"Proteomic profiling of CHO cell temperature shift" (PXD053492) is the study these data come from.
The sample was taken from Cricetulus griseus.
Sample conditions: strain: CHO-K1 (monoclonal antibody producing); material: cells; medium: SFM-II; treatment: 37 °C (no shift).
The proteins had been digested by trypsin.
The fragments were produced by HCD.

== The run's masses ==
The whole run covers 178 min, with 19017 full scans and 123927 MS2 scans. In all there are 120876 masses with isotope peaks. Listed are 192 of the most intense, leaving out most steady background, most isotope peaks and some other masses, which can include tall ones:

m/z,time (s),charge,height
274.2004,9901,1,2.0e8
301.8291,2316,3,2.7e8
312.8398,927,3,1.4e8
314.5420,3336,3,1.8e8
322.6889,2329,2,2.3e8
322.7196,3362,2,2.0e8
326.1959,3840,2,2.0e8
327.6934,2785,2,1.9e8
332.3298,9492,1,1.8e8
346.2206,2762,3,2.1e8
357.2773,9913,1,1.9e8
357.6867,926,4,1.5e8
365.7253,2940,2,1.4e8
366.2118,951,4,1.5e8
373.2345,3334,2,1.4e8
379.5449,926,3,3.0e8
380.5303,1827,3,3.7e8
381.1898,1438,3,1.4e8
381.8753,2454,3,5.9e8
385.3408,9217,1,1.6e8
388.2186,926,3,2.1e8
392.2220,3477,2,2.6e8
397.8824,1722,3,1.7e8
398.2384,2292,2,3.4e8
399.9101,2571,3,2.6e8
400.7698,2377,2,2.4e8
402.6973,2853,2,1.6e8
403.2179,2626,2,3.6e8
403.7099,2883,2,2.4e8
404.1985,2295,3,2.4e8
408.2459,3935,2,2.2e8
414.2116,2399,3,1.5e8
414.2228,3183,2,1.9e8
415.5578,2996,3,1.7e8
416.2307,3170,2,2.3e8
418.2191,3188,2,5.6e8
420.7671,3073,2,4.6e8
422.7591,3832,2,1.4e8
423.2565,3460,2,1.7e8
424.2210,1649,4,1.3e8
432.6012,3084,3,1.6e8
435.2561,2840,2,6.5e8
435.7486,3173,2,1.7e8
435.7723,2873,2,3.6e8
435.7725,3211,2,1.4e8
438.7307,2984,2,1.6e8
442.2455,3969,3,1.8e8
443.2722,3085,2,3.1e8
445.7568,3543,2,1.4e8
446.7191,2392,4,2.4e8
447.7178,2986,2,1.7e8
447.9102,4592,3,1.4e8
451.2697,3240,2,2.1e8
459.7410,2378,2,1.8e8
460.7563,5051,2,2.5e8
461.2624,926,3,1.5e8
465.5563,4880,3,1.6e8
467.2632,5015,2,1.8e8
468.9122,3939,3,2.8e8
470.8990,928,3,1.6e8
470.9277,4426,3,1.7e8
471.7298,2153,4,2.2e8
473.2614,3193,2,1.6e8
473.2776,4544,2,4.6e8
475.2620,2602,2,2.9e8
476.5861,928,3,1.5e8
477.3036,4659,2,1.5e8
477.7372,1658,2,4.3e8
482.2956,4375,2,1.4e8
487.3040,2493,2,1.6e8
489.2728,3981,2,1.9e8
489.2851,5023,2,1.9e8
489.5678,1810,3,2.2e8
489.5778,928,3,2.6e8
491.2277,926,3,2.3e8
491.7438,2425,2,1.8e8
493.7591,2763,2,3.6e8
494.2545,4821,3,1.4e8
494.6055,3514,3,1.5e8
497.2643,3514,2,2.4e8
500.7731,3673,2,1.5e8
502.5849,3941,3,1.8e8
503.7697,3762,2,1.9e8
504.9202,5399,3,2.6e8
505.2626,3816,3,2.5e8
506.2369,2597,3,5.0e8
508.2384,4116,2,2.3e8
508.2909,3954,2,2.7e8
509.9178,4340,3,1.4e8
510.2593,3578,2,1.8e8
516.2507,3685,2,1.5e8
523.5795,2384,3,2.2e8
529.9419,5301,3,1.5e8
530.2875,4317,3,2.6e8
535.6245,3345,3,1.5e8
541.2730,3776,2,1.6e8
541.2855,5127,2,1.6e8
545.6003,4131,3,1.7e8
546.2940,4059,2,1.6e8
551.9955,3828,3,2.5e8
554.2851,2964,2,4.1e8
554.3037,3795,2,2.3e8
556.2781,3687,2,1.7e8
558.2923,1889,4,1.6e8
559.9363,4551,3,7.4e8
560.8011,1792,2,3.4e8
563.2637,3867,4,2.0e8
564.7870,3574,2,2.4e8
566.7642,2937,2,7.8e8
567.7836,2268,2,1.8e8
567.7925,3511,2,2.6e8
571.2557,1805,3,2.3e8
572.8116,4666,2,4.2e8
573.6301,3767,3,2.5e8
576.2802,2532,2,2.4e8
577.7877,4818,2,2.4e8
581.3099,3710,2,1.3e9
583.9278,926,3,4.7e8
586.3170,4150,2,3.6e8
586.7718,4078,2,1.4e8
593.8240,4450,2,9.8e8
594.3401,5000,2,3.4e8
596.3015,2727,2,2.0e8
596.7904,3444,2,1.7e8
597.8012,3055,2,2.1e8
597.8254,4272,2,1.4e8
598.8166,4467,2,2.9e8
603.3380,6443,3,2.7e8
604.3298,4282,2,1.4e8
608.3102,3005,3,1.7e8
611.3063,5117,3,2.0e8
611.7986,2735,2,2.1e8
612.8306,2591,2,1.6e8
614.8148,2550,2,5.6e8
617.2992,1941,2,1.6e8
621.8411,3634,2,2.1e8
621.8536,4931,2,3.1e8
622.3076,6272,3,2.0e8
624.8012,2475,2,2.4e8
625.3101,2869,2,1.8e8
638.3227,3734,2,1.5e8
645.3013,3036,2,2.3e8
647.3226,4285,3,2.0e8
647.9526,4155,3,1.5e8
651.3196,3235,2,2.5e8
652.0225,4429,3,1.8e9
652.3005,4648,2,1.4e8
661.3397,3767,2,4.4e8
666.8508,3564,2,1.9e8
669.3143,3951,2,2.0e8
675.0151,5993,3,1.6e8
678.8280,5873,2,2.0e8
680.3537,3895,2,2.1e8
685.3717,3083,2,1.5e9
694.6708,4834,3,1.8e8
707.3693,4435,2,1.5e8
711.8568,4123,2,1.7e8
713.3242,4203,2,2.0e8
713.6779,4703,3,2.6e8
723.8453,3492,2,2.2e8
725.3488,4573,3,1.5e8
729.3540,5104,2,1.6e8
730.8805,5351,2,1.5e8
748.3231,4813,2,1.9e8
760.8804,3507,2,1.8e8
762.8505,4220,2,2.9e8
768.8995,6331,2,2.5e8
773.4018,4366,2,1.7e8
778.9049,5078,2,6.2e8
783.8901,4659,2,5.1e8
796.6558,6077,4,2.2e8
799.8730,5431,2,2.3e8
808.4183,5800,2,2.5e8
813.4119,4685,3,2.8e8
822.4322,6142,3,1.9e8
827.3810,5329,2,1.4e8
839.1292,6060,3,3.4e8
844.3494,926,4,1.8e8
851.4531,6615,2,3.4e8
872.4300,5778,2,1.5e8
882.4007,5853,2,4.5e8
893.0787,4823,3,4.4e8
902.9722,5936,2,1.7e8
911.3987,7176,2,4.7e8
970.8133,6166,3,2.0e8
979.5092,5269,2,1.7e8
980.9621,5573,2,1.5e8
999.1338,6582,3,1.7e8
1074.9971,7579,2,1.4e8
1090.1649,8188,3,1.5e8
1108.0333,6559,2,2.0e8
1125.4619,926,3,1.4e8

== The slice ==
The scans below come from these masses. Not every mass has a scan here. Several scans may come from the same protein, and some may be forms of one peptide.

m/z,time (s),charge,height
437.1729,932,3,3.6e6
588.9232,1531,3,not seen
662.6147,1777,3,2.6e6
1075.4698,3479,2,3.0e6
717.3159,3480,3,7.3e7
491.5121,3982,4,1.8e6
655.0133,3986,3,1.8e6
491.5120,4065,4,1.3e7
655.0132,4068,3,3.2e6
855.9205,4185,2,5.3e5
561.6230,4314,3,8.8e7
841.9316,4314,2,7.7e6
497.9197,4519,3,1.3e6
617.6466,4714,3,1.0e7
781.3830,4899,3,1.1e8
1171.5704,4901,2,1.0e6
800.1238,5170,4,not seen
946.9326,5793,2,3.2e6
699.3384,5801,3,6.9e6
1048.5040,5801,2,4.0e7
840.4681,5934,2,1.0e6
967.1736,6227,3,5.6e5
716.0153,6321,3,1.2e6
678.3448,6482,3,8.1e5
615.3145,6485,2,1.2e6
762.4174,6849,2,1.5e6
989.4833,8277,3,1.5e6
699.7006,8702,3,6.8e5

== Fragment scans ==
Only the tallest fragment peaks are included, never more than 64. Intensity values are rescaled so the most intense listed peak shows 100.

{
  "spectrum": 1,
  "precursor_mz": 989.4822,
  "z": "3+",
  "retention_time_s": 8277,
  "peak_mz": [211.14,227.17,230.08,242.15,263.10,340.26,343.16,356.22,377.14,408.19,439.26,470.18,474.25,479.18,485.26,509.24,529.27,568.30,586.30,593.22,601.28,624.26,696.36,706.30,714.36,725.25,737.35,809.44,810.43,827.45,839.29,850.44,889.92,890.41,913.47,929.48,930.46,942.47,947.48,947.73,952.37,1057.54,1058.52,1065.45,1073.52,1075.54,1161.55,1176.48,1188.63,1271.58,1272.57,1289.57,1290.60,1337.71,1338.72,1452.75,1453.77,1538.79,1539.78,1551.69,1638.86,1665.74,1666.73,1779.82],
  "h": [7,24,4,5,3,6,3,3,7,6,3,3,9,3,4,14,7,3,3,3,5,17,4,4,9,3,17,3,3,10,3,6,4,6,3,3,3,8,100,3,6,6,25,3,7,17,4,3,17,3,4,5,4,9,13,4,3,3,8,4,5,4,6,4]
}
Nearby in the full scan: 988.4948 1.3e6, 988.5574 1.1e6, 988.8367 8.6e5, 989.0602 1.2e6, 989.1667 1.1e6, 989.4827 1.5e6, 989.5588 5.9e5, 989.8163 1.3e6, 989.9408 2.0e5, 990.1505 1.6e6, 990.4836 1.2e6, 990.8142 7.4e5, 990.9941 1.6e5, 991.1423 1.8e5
Likeliest peptide: LLEETQLDMSEFDNLLQPIIDTC(+57.02)TK
Chance of being right: 99%
Identified fragments:
947.48 y8
1058.52 y9-NH3
227.17 b2
1188.63 y10
1075.54 y9
737.35 y6
624.26 y5
509.24 y4
827.45 b7
714.36 b6
474.25 y8++
942.47 b8
377.14 int(FDN)
211.14 int(PI)
529.27 y9-H2O++
1073.52 b9
850.44 y7
408.19 y3
1057.54 y9-H2O
1666.73 b14 isotope
242.15 int(QL)
696.36 b6-H2O
1272.57 b11-NH3
1665.74 b14
230.08 int(DN)
485.26 b4
1551.69 b13
263.10 int(FD)
568.30 b5-H2O
586.30 b5
1271.58 b11-H2O
356.22 b3
343.16 int(DNL)
930.46 y8-NH3
929.48 y8-H2O
439.26 int(PIID)
810.43 b7-NH3
479.18 int(SEFD)
809.44 b7-H2O

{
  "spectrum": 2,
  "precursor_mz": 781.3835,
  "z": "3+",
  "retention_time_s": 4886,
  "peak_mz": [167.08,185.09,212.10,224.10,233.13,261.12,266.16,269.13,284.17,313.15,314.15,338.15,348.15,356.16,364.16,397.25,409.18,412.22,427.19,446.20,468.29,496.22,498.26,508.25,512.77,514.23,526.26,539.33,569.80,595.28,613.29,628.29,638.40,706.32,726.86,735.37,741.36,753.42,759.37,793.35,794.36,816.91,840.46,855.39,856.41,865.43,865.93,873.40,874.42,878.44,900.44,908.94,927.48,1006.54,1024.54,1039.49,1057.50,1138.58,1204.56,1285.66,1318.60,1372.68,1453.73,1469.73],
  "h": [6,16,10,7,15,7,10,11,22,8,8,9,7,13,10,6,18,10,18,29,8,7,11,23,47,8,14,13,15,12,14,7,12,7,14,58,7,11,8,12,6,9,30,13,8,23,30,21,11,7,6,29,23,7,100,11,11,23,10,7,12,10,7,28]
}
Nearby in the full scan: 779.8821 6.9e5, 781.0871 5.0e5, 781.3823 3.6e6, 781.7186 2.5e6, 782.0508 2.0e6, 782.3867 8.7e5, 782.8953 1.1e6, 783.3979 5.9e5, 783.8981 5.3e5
Likeliest peptide: GGPGSAVSPYPSFNPSSDVAALHK
Chance of being right: 99%
Identified fragments:
1024.54 y10
735.37 y14++
512.77 y10++
840.46 y8
865.93 y16++ isotope
908.94 y17++
446.20 int(PSFN)
1469.73 y14
865.43 y16++
927.48 y9
1138.58 y11
508.25 b7-H2O
284.17 y2
873.40 b10
427.19 b6
409.18 b6-H2O
185.09 int(SP)
569.80 y11++
233.13 int(PY-CO)
613.29 b8
526.26 b7
726.86 y14-NH3++
855.39 b10-H2O
356.16 b5
539.33 y5
638.40 y6
1318.60 b14
595.28 b8-H2O
1057.50 b12
1039.49 b12-H2O
753.42 y7
498.26 a7
269.13 b4
412.22 y8-NH3++
212.10 b3
266.16 y2-H2O
1204.56 b13
1372.68 y13
816.91 y15++
338.15 b5-H2O
856.41 y16-H2O++
468.29 y4
313.15 int(PGSA)
706.32 int(PYPSFN)
1285.66 y12
348.15 int(SPY)
261.12 int(PY)
1006.54 y10-H2O
900.44 y17-NH3++
167.08 int(SP-H2O)
397.25 y3

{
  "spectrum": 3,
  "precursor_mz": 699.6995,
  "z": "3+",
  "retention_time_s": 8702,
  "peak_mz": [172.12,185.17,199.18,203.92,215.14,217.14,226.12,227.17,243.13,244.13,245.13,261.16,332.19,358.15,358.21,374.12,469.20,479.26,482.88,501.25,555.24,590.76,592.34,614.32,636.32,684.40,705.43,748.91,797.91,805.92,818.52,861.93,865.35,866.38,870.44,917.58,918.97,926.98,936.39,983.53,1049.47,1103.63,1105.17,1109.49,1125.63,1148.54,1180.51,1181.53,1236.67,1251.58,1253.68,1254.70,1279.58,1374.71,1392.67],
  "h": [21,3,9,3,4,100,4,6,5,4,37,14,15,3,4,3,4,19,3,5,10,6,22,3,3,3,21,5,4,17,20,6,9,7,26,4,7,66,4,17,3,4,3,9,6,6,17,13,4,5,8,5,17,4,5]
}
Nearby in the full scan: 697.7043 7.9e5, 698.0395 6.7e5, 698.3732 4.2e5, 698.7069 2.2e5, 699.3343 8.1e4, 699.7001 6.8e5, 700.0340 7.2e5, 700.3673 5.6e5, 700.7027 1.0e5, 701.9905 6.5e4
Likeliest peptide: MLLEDELQDAVLLLFANK and a sodium ion in place of a proton (+21.982 Da), position not fixed by the fragments
Chance of being right: 90%
Identified fragments:
217.14 a2
926.98 y16++
245.13 b2
870.44 y15++
592.34 y5
705.43 y6
818.52 y7
479.26 y4
1180.51 b10
983.53 y17++
805.92 y14++
1279.58 b11
332.19 y3
261.16 y2
199.18 int(LL-CO)
1109.49 b9
1253.68 y11
861.93 y15-NH3++
1125.63 y10
227.17 int(LL)
243.13 int(LE)
1392.67 b12
244.13 y2-NH3
1236.67 y11-NH3
215.14 int(LE-CO)
358.21 b3
917.58 y8

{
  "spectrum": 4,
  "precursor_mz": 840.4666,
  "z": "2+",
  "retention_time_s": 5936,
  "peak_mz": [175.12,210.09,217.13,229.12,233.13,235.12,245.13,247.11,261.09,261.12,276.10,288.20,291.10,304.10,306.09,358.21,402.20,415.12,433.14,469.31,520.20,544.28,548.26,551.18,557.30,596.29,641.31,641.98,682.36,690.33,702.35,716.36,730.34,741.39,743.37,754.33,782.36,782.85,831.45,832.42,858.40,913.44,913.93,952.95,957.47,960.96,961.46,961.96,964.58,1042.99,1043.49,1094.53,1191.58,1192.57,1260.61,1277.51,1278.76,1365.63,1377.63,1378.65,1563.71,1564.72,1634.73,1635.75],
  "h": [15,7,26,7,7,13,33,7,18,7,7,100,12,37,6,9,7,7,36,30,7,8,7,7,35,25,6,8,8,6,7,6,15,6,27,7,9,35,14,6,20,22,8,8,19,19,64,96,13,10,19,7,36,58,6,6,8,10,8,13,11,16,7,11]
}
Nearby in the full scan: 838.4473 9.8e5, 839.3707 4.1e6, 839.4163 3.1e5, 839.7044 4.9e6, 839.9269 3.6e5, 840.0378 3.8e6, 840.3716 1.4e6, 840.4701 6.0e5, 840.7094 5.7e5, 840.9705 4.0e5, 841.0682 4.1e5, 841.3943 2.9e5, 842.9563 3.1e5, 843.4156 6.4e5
Likeliest peptide: KGTDTNVFITILTTR
Chance of being right: 60%
Other candidates: something else, 40%
Identified fragments:
175.12 y1
831.45 precursor-H2O++
964.58 y8
1278.76 y11
402.20 b4
716.36 b7
Likely interfering peptide: DGMEYPFIGEGEPHVDGEPGDLR, charge 3, m/z 839.37; its peaks: y2 288.20, b3 304.10, b4 433.14, y5 557.30, y7 743.37, y8 858.40, y11 1191.58, y15 1563.71

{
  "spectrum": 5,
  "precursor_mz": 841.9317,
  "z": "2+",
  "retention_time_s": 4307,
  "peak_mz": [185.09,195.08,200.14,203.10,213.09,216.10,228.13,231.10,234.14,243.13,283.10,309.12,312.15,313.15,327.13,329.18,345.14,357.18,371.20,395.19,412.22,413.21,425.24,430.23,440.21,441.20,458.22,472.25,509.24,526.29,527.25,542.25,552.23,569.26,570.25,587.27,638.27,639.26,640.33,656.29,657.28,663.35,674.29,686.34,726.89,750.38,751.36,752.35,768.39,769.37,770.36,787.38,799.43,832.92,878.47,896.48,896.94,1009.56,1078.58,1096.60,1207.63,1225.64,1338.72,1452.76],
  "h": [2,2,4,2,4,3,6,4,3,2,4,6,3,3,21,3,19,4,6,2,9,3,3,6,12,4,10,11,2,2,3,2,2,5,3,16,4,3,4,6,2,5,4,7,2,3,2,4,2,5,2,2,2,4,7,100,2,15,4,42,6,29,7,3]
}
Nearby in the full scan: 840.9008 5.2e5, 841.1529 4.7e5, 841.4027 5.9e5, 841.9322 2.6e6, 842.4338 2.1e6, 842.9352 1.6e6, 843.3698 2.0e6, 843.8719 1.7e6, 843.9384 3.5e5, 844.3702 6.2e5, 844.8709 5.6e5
Likeliest peptide: ETNLESLPLVDTHSK
Chance of being right: 99%
Identified fragments:
896.48 y8
1096.60 b10
1225.64 y11
327.13 b3-H2O
345.14 b3
1009.56 y9
440.21 b4-H2O
472.25 y4
458.22 b4
878.47 y8-H2O
1338.72 y12
686.34 y6
656.29 b6-H2O
1207.63 y11-H2O
430.23 a4
371.20 y3
228.13 int(NL)
569.26 b5-H2O
663.35 int(PLVDTH)
769.37 b7-H2O
213.09 b2-H2O
674.29 b6
441.20 b4-NH3
200.14 int(NL-CO)
1078.58 b10-H2O
357.18 int(NLE)
832.92 precursor-H2O++
231.10 b2
1452.76 y13
216.10 int(TN)
425.24 int(PLVD)
329.18 int(TNL)
234.14 y2
799.43 y7
657.28 b6-NH3
787.38 b7
770.36 b7-NH3
526.29 int(PLVDT)
243.13 int(LE)
726.89 y13++
203.10 a2

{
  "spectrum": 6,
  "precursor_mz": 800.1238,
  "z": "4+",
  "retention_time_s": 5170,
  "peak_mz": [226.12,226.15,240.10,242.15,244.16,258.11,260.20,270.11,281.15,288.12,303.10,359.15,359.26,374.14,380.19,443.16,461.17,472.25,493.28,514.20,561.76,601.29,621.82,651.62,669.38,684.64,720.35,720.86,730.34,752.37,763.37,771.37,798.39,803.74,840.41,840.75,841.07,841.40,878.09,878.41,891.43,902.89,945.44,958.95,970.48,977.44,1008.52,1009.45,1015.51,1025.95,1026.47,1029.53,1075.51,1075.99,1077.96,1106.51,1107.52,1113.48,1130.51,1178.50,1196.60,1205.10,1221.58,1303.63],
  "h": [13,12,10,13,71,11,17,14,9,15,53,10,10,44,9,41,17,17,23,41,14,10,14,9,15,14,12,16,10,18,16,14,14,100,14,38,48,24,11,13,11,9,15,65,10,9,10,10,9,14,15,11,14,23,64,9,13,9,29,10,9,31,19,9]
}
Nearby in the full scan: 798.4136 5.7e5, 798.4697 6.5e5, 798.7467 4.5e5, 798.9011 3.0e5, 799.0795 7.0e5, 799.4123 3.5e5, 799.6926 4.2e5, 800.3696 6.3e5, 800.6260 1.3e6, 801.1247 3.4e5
Likeliest peptide: (+42.01)-MEASAEQPGPQLPHAGDHC(+57.02)IHDGDFVVLK
Chance of being right: 90%
Identified fragments:
803.74 y22+++
958.95 y17++
303.10 b2
374.14 b3
514.20 b5-H2O
443.16 b4-H2O
1205.10 y22++
493.28 int(PGPQL)
1075.99 b20-H2O++
752.37 y20+++
260.20 y2
461.17 b4
288.12 int(EAS)
771.37 y21+++
270.11 int(EAS-H2O)
720.35 y12++
1029.53 y9
359.26 y3
359.15 int(EASA)
1015.51 y18++
1196.60 y22-NH3++
380.19 int(QPGP)

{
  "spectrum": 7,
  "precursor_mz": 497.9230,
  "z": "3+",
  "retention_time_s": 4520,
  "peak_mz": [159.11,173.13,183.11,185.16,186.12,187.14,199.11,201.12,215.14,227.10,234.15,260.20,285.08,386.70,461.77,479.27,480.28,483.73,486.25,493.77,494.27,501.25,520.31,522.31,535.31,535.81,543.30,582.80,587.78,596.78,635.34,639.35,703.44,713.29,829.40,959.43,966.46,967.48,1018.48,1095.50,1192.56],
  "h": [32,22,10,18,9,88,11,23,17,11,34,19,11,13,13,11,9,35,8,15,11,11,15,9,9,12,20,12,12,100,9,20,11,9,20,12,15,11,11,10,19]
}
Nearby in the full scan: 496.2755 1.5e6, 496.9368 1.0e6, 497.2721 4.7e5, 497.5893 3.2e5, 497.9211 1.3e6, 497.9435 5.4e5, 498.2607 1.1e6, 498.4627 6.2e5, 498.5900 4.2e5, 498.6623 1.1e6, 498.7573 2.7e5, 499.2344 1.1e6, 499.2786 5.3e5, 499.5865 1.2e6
Likeliest peptide: LSVPEHSFDFVSK
Chance of being right: 90%
Identified fragments:
596.78 y10++
483.73 y8++
234.15 y2
201.12 b2
173.13 a2
829.40 y7
1192.56 y10
966.46 y8
587.78 y10-H2O++
199.11 int(PE-CO)
227.10 int(PE)
183.11 b2-H2O
1095.50 y9
480.28 y4

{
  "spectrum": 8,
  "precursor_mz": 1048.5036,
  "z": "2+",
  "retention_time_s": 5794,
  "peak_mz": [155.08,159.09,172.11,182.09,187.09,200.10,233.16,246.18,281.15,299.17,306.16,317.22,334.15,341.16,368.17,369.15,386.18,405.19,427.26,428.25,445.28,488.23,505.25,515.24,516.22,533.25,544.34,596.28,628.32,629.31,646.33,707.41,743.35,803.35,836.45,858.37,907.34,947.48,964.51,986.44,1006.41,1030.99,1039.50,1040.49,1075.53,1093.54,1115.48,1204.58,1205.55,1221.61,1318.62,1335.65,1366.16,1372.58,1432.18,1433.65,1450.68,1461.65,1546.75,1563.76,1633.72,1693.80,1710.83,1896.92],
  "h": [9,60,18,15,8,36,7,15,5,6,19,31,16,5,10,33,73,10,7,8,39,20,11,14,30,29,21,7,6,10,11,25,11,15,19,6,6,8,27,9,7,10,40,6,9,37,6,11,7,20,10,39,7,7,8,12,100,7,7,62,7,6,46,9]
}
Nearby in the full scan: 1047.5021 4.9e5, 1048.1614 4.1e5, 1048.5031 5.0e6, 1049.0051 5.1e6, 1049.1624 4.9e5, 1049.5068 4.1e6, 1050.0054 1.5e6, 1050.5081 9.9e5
Likeliest peptide: QAWFIDNQEQEYVQAVK
Chance of being right: 99%
Identified fragments:
1450.68 y12
386.18 b3
1563.76 y13
159.09 imm. W
1710.83 y14
1039.50 precursor-H2O++
1335.65 y11
445.28 y4
1093.54 y9
200.10 b2
369.15 b3-NH3
317.22 y3
516.22 b4-NH3
533.25 b4
964.51 y8
707.41 y6
544.34 y5
1221.61 y10
836.45 y7
306.16 int(WF-CO)
172.11 a2
334.15 int(WF)
246.18 y2
182.09 b2-H2O
515.24 b4-H2O
1433.65 y12-NH3
505.25 a4
1204.58 y10-NH3
646.33 b5
743.35 b6-H2O
368.17 b3-H2O
1318.62 y11-NH3
629.31 b5-NH3
405.19 int(AWF)
1896.92 y15
986.44 b8-NH3
1075.53 y9-H2O
428.25 y4-NH3
947.48 y8-NH3
1372.58 b11-NH3
1633.72 b13-H2O
427.26 y4-H2O
1693.80 y14-NH3
299.17 int(VQA)
858.37 b7-NH3
628.32 b5-H2O
1115.48 b9-NH3

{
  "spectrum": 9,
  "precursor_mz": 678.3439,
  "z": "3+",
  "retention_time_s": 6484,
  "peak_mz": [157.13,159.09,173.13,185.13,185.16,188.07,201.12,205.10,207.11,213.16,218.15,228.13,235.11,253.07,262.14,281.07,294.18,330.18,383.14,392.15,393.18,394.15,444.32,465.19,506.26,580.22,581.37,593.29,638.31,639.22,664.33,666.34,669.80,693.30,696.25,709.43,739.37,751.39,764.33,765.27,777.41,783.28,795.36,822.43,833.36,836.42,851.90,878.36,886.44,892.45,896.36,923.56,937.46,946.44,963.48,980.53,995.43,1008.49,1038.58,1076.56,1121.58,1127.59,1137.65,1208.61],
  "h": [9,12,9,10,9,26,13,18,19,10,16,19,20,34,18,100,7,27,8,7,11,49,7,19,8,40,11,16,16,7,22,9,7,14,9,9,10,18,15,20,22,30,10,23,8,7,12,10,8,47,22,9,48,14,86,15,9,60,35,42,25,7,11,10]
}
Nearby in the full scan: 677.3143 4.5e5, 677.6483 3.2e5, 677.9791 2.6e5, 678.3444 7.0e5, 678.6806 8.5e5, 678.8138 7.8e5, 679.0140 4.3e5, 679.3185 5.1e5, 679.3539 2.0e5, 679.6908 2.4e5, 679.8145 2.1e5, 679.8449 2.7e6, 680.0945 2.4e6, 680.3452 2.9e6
Likeliest peptide: HGDDVDGSLVDTLQHLIAK
Chance of being right: 99%
Identified fragments:
1038.58 y9
783.28 b8
896.36 b9
765.27 b8-H2O
218.15 y2
201.12 y2-NH3
851.90 b16++
581.37 y5
1137.65 y10
795.36 b15++
878.36 b9-H2O
923.56 y8
709.43 y6
696.25 b7
995.43 b10
383.14 b8-H2O++
639.22 b6
392.15 b8++
444.32 y4

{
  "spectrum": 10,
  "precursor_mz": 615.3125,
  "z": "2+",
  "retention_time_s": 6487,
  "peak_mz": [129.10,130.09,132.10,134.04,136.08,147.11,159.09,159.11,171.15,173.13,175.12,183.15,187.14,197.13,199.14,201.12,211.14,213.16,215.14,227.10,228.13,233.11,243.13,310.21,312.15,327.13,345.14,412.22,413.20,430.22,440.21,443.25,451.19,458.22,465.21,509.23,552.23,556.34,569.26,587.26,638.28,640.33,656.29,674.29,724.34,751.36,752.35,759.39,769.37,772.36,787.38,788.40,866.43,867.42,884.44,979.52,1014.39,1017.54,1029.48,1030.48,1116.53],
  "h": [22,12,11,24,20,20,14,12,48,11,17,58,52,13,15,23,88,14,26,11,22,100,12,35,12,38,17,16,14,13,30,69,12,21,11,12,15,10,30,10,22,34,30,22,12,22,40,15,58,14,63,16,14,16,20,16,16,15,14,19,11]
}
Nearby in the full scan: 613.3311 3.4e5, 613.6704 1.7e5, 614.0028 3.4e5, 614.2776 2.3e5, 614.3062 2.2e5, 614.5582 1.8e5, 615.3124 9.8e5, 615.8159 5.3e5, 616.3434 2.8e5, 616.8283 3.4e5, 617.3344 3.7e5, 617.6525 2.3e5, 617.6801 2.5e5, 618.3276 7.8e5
Relative to scan 5, this peptide measures about 453.24 Da lighter. Recurring here: that scan's b3, b4, b6 and b7. Shifted by that mass: that scan's y8 to 443.25 (y4 here).
Likeliest peptide: ETNLESLPLVD
Chance of being right: 99%
Identified fragments:
233.11 y2
443.25 y4
787.38 b7
769.37 b7-H2O
327.13 b3-H2O
310.21 int(PLV)
569.26 b5-H2O
440.21 b4-H2O
656.29 b6-H2O
134.04 y1
674.29 b6
458.22 b4
884.44 b8
345.14 b3
867.42 b8-NH3
979.52 b9-H2O
759.39 a7
866.43 b8-H2O
587.26 b5
556.34 y5

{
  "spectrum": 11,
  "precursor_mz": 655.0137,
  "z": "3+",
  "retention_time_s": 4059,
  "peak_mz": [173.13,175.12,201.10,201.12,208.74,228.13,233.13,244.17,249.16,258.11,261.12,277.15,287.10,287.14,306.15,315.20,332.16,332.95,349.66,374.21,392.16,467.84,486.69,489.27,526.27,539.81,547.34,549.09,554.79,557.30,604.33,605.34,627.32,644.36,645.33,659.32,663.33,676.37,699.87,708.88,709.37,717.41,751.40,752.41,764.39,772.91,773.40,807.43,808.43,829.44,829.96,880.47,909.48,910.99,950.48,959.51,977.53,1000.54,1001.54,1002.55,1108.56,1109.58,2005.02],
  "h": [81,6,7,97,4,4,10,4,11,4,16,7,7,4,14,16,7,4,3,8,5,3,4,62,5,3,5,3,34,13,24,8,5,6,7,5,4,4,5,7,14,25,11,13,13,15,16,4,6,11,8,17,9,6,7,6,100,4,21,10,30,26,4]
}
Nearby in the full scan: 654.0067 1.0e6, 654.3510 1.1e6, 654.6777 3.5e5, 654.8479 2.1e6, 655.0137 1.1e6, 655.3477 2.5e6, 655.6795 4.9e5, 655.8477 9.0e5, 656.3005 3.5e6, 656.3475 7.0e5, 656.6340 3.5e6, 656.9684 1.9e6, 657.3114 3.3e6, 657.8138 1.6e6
Likeliest peptide: AAYLQETGKPLDEMLRK
Chance of being right: 90%
Identified fragments:
1001.54 y8
773.40 y6-H2O
772.91 y13++
306.15 b3
764.39 y13-NH3++
829.44 y14++
708.88 y12++
910.99 y15++
644.36 y11++
699.87 y12-H2O++
547.34 y4
676.37 y5
Likely interfering peptide: TVMPYISTTPAK, charge 2, m/z 654.85; its peaks: b2 201.12, y3 315.20, b3 332.16, y6 604.33, y7 717.41, y8 880.47, y9 977.53, y10 1108.56

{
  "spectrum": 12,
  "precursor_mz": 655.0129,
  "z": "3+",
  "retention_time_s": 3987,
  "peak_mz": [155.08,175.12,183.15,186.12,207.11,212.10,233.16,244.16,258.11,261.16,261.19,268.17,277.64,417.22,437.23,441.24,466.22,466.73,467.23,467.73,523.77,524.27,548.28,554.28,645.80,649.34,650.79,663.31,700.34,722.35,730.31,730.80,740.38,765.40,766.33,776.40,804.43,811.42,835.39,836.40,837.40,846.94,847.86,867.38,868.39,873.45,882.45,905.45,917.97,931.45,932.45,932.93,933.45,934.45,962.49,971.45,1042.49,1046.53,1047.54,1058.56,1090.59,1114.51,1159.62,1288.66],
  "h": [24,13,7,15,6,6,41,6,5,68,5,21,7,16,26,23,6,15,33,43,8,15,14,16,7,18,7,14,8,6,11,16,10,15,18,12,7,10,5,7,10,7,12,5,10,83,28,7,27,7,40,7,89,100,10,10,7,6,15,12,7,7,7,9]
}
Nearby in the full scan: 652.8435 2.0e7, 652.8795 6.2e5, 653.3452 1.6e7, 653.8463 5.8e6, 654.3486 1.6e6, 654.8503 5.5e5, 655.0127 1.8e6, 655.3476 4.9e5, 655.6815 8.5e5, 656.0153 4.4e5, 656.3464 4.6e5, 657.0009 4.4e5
Likeliest peptide: KAAYLQETGKPLDEMLR
Chance of being right: 99%
Identified fragments:
873.45 y7
882.45 y15++
917.97 y16++
437.23 y7++
649.34 precursor-NH3+++
765.40 y13++
663.31 y5
548.28 y4
175.12 y1
776.40 y6
1058.56 y9
962.49 b9
1288.66 y11
804.43 b7
1090.59 b10
846.94 y14++
1159.62 y10

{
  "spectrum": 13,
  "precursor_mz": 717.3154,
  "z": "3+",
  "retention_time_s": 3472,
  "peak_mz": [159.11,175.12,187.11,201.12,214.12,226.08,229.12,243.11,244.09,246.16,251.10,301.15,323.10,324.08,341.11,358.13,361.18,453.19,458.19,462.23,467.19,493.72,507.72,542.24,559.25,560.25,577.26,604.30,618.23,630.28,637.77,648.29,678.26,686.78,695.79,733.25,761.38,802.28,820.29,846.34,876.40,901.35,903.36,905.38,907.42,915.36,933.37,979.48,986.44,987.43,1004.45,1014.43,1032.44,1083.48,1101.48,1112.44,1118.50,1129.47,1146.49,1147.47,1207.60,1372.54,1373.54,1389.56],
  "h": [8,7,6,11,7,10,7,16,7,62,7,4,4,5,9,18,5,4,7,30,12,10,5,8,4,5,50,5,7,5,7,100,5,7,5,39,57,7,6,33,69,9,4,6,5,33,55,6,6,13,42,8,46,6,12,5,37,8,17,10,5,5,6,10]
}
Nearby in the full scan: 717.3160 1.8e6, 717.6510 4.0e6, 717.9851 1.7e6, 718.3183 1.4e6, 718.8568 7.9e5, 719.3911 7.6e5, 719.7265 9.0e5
Likeliest peptide: GDRC(+57.02)EDLSVNQDLADTDAR
Chance of being right: 99%
Identified fragments:
648.29 y6
876.40 y8
246.16 y2
761.38 y7
933.37 b8
577.26 y5
1032.44 b9
733.25 b6
1118.50 y10
846.34 b7
915.36 b8-H2O
462.23 y4
358.13 int(NQD)
1146.49 b10
243.11 int(NQ)
987.43 y9-NH3
1101.48 y10-NH3
467.19 b8++
201.12 int(LS)
1389.56 b12
159.11 int(SV-CO)
1014.43 b9-H2O
244.09 int(QD)
637.77 b11++
229.12 int(DL)
175.12 y1
686.78 b12-NH3++
214.12 int(VN)
618.23 b5
458.19 b8-H2O++
1373.54 b12-NH3 isotope
905.38 a8
187.11 int(SV)
361.18 y3
1372.54 b12-NH3
507.72 b9-H2O++
630.28 y6-H2O
559.25 y5-H2O
301.15 int(SVN)

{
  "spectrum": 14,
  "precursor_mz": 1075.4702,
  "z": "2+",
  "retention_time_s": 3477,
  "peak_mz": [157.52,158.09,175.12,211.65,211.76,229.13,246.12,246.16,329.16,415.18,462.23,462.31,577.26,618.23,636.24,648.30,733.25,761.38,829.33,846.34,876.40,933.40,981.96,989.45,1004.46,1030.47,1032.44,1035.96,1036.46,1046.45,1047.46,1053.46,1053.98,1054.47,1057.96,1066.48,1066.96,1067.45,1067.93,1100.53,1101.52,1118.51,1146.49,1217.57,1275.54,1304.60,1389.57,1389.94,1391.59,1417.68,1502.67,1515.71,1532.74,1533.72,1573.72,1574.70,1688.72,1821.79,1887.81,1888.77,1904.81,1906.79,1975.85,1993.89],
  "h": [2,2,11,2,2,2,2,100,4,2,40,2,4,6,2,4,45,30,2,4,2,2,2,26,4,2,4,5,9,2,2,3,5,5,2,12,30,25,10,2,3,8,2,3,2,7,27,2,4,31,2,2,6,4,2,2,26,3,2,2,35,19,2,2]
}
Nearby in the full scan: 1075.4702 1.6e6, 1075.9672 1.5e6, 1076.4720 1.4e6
Same neutral mass as scan 13, at another charge and at about the same time. Recurring here: that scan's y1, y2, y4, y5, y6, y7, y8 and y10.
Likeliest peptide: GDRC(+57.02)EDLSVNQDLADTDAR
Chance of being right: 99%
Identified fragments:
246.16 y2
733.25 b6
462.23 y4
1904.81 b17
1417.68 y13
761.38 y7
1066.96 precursor-NH3++
1389.57 b12
1688.72 b15
989.45 y17++
1066.48 precursor-H2O++
175.12 y1
1118.51 y10
1304.60 y12
618.23 b5
1532.74 y14
577.26 y5
1032.44 b9
846.34 b7
1004.46 y9
329.16 b3
648.30 y6
1217.57 y11
1821.79 y16
829.33 b7-NH3
229.13 y2-NH3
1502.67 b13
876.40 y8
1146.49 b10
1975.85 b18
158.09 y1-NH3
1515.71 y14-NH3
415.18 int(DLAD)

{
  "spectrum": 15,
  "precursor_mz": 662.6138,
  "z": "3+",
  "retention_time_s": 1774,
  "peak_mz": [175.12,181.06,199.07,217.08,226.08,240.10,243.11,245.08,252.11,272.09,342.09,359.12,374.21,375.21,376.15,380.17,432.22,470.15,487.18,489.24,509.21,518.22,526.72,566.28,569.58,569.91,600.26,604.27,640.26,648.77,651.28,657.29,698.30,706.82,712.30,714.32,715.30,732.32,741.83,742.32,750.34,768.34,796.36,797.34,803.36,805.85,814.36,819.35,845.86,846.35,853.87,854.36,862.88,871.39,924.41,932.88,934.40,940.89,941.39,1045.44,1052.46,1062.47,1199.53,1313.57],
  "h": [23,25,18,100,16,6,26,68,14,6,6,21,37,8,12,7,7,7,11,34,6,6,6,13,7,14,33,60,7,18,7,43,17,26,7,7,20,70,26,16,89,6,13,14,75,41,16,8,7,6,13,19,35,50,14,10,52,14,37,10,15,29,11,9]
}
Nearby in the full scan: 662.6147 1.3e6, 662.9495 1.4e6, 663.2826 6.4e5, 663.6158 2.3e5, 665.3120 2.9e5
Likeliest peptide: DENQSVNHQMAQDDAQR
Chance of being right: 99%
Identified fragments:
217.08 a2
750.34 y13++
803.36 y7
732.32 y6
245.08 b2
604.27 y5
934.40 y8
871.39 y15++
657.29 y11++
805.85 y14-NH3++
374.21 y3
862.88 y15-NH3++
489.24 y4
600.26 y10++
1062.47 y9
243.11 int(NQ)
741.83 y13-NH3++
706.82 y12++
175.12 y1
359.12 b3
715.30 y6-NH3
648.77 y11-NH3++
698.30 y12-NH3++
814.36 y14++
252.11 int(NH)
487.18 b4
1199.53 y10
1045.44 y9-NH3
1313.57 y11
714.32 y6-H2O
470.15 b4-NH3
380.17 int(NHQ)
342.09 b3-NH3
526.72 b9++

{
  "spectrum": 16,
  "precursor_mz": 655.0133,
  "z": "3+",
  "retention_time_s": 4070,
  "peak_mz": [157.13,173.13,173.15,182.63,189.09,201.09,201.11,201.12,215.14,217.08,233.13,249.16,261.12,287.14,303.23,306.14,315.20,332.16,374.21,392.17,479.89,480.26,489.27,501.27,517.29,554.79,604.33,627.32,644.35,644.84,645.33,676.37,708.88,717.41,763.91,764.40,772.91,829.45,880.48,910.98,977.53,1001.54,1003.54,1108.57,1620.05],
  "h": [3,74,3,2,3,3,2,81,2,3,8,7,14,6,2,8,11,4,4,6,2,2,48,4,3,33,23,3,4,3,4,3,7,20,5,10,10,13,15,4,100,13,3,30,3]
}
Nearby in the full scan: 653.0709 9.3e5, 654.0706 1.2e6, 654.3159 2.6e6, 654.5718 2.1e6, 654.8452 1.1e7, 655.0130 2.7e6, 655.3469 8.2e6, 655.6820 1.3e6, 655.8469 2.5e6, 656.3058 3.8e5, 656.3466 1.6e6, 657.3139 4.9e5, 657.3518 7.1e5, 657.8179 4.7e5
The same precursor as scan 11 and at about the same time. Recurring here: scan 11's b3, y5, y8, y11++, y12++, y13++, y14++ and y15++.
Likeliest peptide: AAYLQETGKPLDEMLRK
Chance of being right: 90%
Identified fragments:
1001.54 y8
829.45 y14++
764.40 y13-NH3++
772.91 y13++
306.14 b3
708.88 y12++
763.91 y13-H2O++
501.27 y8++
910.98 y15++
644.35 y11++
676.37 y5
Likely interfering peptide: TVMPYISTTPAK, charge 2, m/z 654.85; its peaks: b2 201.12, y3 315.20, b3 332.16, y5 517.29, y6 604.33, y7 717.41, y8 880.48, y9 977.53, y10 1108.57

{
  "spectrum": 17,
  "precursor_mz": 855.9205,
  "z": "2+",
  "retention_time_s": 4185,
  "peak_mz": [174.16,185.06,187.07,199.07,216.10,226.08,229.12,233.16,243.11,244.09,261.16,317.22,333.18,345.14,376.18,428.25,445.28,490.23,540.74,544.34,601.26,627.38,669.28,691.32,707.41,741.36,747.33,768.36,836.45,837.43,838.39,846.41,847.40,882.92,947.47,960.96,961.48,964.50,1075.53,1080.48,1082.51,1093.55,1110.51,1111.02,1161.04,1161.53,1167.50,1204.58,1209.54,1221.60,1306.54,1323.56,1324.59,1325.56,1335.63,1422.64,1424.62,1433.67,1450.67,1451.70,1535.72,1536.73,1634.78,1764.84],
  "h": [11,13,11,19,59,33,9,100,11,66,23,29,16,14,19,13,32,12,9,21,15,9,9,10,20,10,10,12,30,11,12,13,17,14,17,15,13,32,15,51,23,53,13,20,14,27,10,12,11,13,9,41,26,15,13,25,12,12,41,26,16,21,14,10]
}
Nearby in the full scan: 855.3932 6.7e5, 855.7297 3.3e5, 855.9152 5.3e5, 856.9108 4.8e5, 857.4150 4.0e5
Against scan 8, this peptide measures about 385.17 Da lighter. Shared peaks include scan 8's y5, y6, y7, y8, y9, y10, y11 and y12. Moved by the same mass: scan 8's b5 to 261.16 (b2 here).
Likeliest peptide: FIDNQEQEYVQAVK
Chance of being right: 99%
Identified fragments:
233.16 a2
1093.55 y9
1450.67 y12
445.28 y4
964.50 y8
836.45 y7
317.22 y3
261.16 b2
544.34 y5
707.41 y6
376.18 b3
947.47 y8-NH3
847.40 precursor-NH3++
601.26 b5-NH3
1075.53 y9-H2O
428.25 y4-NH3
1335.63 y11
1221.60 y10
490.23 b4
1204.58 y10-NH3
1433.67 y12-NH3
243.11 int(NQ)
1167.50 b9
747.33 b6
229.12 int(ID)

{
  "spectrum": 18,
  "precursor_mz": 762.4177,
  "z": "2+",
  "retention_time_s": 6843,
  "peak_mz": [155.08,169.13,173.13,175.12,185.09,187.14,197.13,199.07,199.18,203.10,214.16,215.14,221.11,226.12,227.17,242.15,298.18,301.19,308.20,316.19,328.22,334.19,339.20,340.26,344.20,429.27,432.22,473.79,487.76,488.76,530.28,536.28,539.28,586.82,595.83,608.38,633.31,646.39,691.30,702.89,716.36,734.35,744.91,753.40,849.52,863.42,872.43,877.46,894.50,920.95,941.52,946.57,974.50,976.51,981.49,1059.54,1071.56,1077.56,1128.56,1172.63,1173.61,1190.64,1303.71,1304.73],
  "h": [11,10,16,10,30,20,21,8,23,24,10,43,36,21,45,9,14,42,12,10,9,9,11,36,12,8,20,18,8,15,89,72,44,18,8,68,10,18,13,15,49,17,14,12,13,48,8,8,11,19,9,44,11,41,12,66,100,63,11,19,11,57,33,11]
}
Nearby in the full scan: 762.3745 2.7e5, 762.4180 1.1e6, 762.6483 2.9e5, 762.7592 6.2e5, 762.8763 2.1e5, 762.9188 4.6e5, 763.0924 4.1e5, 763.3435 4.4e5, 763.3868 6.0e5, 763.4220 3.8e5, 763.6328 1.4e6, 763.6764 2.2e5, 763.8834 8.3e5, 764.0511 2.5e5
Likeliest peptide: KGTDTNVFITILTT
Chance of being right: 99%
Identified fragments:
530.28 b10-H2O++
1059.54 b10-H2O
1077.56 b10
1190.64 b11
716.36 b7
863.42 b8
227.17 int(IL)
539.28 b10++
215.14 int(IT)
976.51 b9
221.11 y2
1303.71 b12
203.10 y2-H2O
199.18 int(IL-CO)
197.13 int(IT-H2O)
187.14 int(IT-CO)
432.22 b8++
1172.63 b11-H2O
586.82 b11-H2O++
702.89 b13++
488.76 b9++
753.40 precursor-H2O++
1173.61 b11-NH3
316.19 y3-H2O
334.19 y3
328.22 int(ITI)
595.83 b11++
429.27 y4-H2O

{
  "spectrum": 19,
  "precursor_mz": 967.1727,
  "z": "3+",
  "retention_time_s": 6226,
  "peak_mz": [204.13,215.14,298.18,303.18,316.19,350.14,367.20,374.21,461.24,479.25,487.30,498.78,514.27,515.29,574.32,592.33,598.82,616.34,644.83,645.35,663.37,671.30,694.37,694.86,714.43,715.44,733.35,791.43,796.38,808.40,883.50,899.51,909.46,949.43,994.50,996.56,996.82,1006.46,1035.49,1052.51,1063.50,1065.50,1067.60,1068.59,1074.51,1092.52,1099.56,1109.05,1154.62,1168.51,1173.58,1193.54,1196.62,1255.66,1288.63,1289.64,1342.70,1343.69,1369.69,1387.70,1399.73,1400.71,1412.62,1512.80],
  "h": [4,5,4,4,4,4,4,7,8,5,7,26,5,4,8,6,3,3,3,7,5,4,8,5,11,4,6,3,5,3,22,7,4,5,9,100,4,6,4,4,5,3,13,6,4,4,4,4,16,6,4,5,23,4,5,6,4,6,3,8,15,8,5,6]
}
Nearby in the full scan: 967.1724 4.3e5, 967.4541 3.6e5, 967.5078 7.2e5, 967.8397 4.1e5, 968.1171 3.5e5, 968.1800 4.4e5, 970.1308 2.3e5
Likeliest peptide: TITYLAQEDGPVVIGSTSAPGQGGILAQR
Chance of being right: 99%
Identified fragments:
996.56 y10
498.78 y10++
1154.62 y12
1399.73 y15
1067.60 y11
714.43 y7
461.24 b4-H2O
574.32 b5-H2O
1387.70 b13
645.35 b6-H2O
899.51 y9
487.30 y4
374.21 y3
592.33 b5
1512.80 y16
1289.64 b12 isotope
663.37 b6
479.25 b4
1288.63 b12
215.14 b2
1074.51 b10-H2O
1255.66 y13
1035.49 b9
1092.52 b10
303.18 y2
1342.70 y14
316.19 b3
298.18 b3-H2O
1369.69 b13-H2O
791.43 b7

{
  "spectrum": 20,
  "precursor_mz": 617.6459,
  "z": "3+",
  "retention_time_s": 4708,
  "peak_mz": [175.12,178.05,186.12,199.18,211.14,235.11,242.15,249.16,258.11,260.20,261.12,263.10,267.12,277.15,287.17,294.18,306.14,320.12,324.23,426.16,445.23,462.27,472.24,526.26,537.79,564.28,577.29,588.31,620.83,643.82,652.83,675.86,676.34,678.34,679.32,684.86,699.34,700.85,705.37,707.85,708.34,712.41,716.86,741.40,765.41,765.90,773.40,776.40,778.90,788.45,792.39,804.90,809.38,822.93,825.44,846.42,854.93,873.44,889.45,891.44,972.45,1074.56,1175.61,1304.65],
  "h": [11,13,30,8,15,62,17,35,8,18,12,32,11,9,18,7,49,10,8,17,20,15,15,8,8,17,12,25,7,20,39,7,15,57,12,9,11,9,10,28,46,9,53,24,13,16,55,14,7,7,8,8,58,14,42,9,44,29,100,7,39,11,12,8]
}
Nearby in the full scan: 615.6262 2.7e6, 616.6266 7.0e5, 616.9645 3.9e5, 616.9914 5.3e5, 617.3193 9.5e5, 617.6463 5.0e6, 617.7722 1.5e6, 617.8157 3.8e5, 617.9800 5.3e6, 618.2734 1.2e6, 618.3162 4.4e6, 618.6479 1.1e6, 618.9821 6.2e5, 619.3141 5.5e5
Relative to scan 16, this peptide measures about 112.10 Da lighter. The peaks in common include that scan's b3. Shifted by that mass, divided by the ion's charge: that scan's y5 to 564.28 (y4 here), y8 to 889.45 (y7 here), y8++ to 445.23 (y7++ here), y11++ to 588.31 (y10++ here), y12++ to 652.83 (y11++ here).
Likeliest peptide: AAYLQETGKPLDEM(+15.99)LR
Chance of being right: 99%
Identified fragments:
889.45 y7
235.11 int(AY)
773.40 y13++
716.86 y12++
306.14 b3
708.34 y12-NH3++
854.93 y14++
825.44 y7-CH4SO
652.83 y11++
249.16 int(YL-CO)
186.12 int(GK)
707.85 y12-H2O++
588.31 y10++
741.40 y13-CH4SO++
643.82 y11-H2O++
445.23 y7++
287.17 int(TGK)
564.28 y4
242.15 int(LQ)
472.24 int(LQET)
211.14 int(PL)
822.93 y14-CH4SO++
679.32 y5
1175.61 y10
175.12 y1
1074.56 y9
277.15 int(YL)
684.86 y12-CH4SO++
846.42 y14-NH3++
537.79 y9++
258.11 int(QE)
792.39 y6
1304.65 y11
620.83 y11-CH4SO++
Likely interfering peptide: DFYMTDSISR, charge 2, m/z 617.77; its peaks: b2 263.10, b3 426.16, y4 462.27, y5 577.29, y6 678.34, y7 809.38, y8 972.45

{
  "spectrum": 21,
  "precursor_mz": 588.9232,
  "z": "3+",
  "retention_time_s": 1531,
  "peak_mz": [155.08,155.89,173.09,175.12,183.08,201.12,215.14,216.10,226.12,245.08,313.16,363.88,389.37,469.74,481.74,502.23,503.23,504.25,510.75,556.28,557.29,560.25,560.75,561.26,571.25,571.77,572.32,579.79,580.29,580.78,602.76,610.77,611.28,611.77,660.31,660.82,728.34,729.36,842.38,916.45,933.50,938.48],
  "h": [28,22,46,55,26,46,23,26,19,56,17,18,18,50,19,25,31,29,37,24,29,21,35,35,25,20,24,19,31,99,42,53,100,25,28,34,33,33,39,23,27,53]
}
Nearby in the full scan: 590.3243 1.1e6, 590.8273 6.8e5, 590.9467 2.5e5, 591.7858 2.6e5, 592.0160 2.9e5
Likeliest peptide: EADEVTNYNSHNSQR via the M+1 peak
Chance of being right: 99%
Identified fragments:
611.28 y10++ isotope
175.12 y1
610.77 y10++
173.09 a2
842.38 y7
728.34 y6
503.23 y8++
504.25 y4
660.31 y11++
183.08 b2-H2O
560.25 y9++

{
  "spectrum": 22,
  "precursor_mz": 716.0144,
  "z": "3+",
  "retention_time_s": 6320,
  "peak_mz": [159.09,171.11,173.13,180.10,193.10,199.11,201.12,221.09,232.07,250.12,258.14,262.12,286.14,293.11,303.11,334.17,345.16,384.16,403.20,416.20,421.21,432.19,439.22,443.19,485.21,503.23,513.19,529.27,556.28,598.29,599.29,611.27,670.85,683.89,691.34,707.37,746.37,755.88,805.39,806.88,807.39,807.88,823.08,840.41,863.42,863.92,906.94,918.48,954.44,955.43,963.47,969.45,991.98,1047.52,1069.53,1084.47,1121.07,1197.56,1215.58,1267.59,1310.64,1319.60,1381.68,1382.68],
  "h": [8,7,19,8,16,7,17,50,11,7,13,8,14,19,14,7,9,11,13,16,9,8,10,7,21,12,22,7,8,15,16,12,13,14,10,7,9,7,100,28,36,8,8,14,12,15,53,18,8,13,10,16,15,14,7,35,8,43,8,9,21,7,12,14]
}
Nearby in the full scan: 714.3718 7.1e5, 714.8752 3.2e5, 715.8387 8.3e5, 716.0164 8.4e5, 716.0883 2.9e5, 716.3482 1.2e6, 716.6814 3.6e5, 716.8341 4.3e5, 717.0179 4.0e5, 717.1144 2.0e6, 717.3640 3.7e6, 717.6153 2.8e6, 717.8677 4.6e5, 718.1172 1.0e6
Likeliest peptide: YGISLCQAILDETKGDYEK
Chance of being right: 99%
Identified fragments:
906.94 y16++
221.09 b2
1197.56 y10
807.39 y14++ isotope
1084.47 y9
806.88 y14++
1310.64 y11
173.13 int(IS-CO)
293.11 int(YE)
201.12 int(IS)
416.20 int(LCQA)
193.10 a2
599.29 y10++
969.45 y8
991.98 y18++
863.92 y15++ isotope
840.41 y7
303.11 int(CQA)
1382.68 y12 isotope
403.20 b4-H2O
258.14 y2-H2O
611.27 y5
863.42 y15++
1381.68 y12
232.07 int(CQ)
439.22 y3
691.34 y12++
963.47 y17++
421.21 b4
345.16 int(LCQ)
746.37 y13-H2O++
432.19 int(SLCQ)
171.11 int(GI)
334.17 b3

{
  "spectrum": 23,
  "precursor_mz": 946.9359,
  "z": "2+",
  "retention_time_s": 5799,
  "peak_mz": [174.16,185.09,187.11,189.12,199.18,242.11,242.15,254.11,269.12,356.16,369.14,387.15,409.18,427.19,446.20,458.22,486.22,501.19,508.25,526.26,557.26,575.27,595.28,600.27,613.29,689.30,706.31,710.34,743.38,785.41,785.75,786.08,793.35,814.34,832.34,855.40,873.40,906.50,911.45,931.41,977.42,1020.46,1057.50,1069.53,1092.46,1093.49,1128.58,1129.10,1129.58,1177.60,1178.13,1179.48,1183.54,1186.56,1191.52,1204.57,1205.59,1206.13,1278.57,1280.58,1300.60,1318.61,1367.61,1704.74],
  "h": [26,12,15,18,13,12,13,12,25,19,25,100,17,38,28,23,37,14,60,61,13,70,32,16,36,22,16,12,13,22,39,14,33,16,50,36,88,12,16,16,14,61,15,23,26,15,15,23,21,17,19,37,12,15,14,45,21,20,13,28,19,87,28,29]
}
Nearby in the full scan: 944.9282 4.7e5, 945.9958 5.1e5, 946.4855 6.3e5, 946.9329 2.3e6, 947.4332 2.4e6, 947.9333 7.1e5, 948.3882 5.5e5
Against scan 2, this peptide measures about 449.27 Da lighter. The peaks in common include that scan's b5, b6, b7, b8, b10, b12, b13 and b14. Moved by the same mass: scan 2's y6 to 189.12 (y2 here), y10 to 575.27 (y6 here), y11 to 689.30 (y7 here), y14 to 1020.46 (y10 here).
Likeliest peptide: GGPGSAVSPYPSFNPSSDVA
Chance of being right: 99%
Identified fragments:
387.15 int(PSSD)
873.40 b10
1318.61 b14
575.27 y6
526.26 b7
1020.46 y10
508.25 b7-H2O
1204.57 b13
427.19 b6
486.22 int(PSSDV)
613.29 b8
855.40 b10-H2O
595.28 b8-H2O
1704.74 b18
446.20 int(PSFN)
1280.58 y12
1367.61 y13
269.12 b4
689.30 y7
1300.60 b14-H2O
356.16 b5
189.12 y2
409.18 b6-H2O
706.31 int(PYPSFN)
1057.50 b12
1186.56 b13-H2O
187.11 int(VS)
557.26 y6-H2O
1183.54 y11
242.11 int(PGS)
185.09 int(SP)
710.34 b9

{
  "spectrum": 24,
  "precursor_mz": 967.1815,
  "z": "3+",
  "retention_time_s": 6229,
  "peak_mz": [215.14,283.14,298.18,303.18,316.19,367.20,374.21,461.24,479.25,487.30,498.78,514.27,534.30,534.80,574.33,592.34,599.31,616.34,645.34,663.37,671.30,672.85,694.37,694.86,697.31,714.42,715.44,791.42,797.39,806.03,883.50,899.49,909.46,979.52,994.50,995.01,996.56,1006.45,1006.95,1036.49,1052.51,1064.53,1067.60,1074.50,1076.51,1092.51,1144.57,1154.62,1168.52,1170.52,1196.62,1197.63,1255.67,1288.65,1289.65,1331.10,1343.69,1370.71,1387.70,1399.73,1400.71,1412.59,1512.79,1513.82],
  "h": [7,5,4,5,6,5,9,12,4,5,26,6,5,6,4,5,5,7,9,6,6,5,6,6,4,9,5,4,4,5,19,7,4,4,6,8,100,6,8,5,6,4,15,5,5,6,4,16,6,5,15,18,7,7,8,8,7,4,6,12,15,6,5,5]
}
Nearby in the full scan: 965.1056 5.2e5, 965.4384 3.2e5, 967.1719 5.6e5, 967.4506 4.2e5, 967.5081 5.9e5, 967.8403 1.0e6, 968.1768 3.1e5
The same precursor as scan 19 and at about the same time. Recurring here: scan 19's y9, y10, y10++, y11, y12, y13, y15 and y16.
Likeliest peptide: TITYLAQEDGPVVIGSTSAPGQGGILAQR
Chance of being right: 90%
Identified fragments:
996.56 y10
498.78 y10++
1154.62 y12
1067.60 y11
1399.73 y15
461.24 b4-H2O
714.42 y7
374.21 y3
1289.65 b12 isotope
899.49 y9
1288.65 b12
1255.67 y13
215.14 b2
1092.51 b10
1387.70 b13
534.80 y11++ isotope
316.19 b3
663.37 b6
1512.79 y16
534.30 y11++
283.14 int(PGQ)
1074.50 b10-H2O
487.30 y4
303.18 y2
592.34 b5
479.25 b4
574.33 b5-H2O
979.52 y10-NH3
791.42 b7
298.18 b3-H2O
1370.71 b13-NH3

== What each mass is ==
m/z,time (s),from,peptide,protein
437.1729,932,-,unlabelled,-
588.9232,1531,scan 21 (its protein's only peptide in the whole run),EADEVTNYNSHNSQR via the M+1 peak,Dixdc1 (rests on one peptide)
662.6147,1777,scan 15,DENQSVNHQMAQDDAQR,Anxa7
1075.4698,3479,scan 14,GDRC(+57.02)EDLSVNQDLADTDAR,Anxa1
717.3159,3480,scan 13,GDRC(+57.02)EDLSVNQDLADTDAR,Anxa1
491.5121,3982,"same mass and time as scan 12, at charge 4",KAAYLQETGKPLDEMLR,Anxa1
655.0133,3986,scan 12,KAAYLQETGKPLDEMLR,Anxa1
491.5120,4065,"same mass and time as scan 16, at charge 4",AAYLQETGKPLDEMLRK,Anxa1
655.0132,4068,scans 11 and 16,AAYLQETGKPLDEMLRK,Anxa1
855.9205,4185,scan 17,FIDNQEQEYVQAVK,Anxa1
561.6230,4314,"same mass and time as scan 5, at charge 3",ETNLESLPLVDTHSK,VIM
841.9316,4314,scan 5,ETNLESLPLVDTHSK,VIM
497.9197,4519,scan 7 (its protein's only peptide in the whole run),LSVPEHSFDFVSK,Serhl2 (rests on one peptide)
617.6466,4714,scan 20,AAYLQETGKPLDEM(+15.99)LR,Anxa1
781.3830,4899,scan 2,GGPGSAVSPYPSFNPSSDVAALHK,Anxa1
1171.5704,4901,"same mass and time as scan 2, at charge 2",GGPGSAVSPYPSFNPSSDVAALHK,Anxa1
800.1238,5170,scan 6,(+42.01)-MEASAEQPGPQLPHAGDHC(+57.02)IHDGDFVVLK,Trmt6
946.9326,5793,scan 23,GGPGSAVSPYPSFNPSSDVA,Anxa1
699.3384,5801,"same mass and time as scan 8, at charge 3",QAWFIDNQEQEYVQAVK,Anxa1
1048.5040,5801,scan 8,QAWFIDNQEQEYVQAVK,Anxa1
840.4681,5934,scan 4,KGTDTNVFITILTTR (uncertain),"Anxa1, if the peptide is right"
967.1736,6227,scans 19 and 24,TITYLAQEDGPVVIGSTSAPGQGGILAQR,Ssr2
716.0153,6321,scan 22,YGISLCQAILDETKGDYEK,Anxa1
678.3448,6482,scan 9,HGDDVDGSLVDTLQHLIAK,Syne2
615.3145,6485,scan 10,ETNLESLPLVD,VIM
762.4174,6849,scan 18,KGTDTNVFITILTT,Anxa1
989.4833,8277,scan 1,LLEETQLDMSEFDNLLQPIIDTC(+57.02)TK,Cherp
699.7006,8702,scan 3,"MLLEDELQDAVLLLFANK plus a sodium ion in place of a proton (+21.982 Da), site not determined",Arf4

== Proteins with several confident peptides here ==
- Scans 2, 8, 11, 12, 13, 14, 16, 17, 18, 20, 22 and 23: 10 peptides of Annexin (Anxa1, G3I5L3). These scans cover residues 10-26, 30-53, 81-98, 186-204, 214-227 and 319-337 of its 346 residues. Scan 4 may belong here too.
- Scans 5 and 10: 2 peptides of Vimentin (VIM, P48670). These scans cover residues 407-421 of its 448 residues.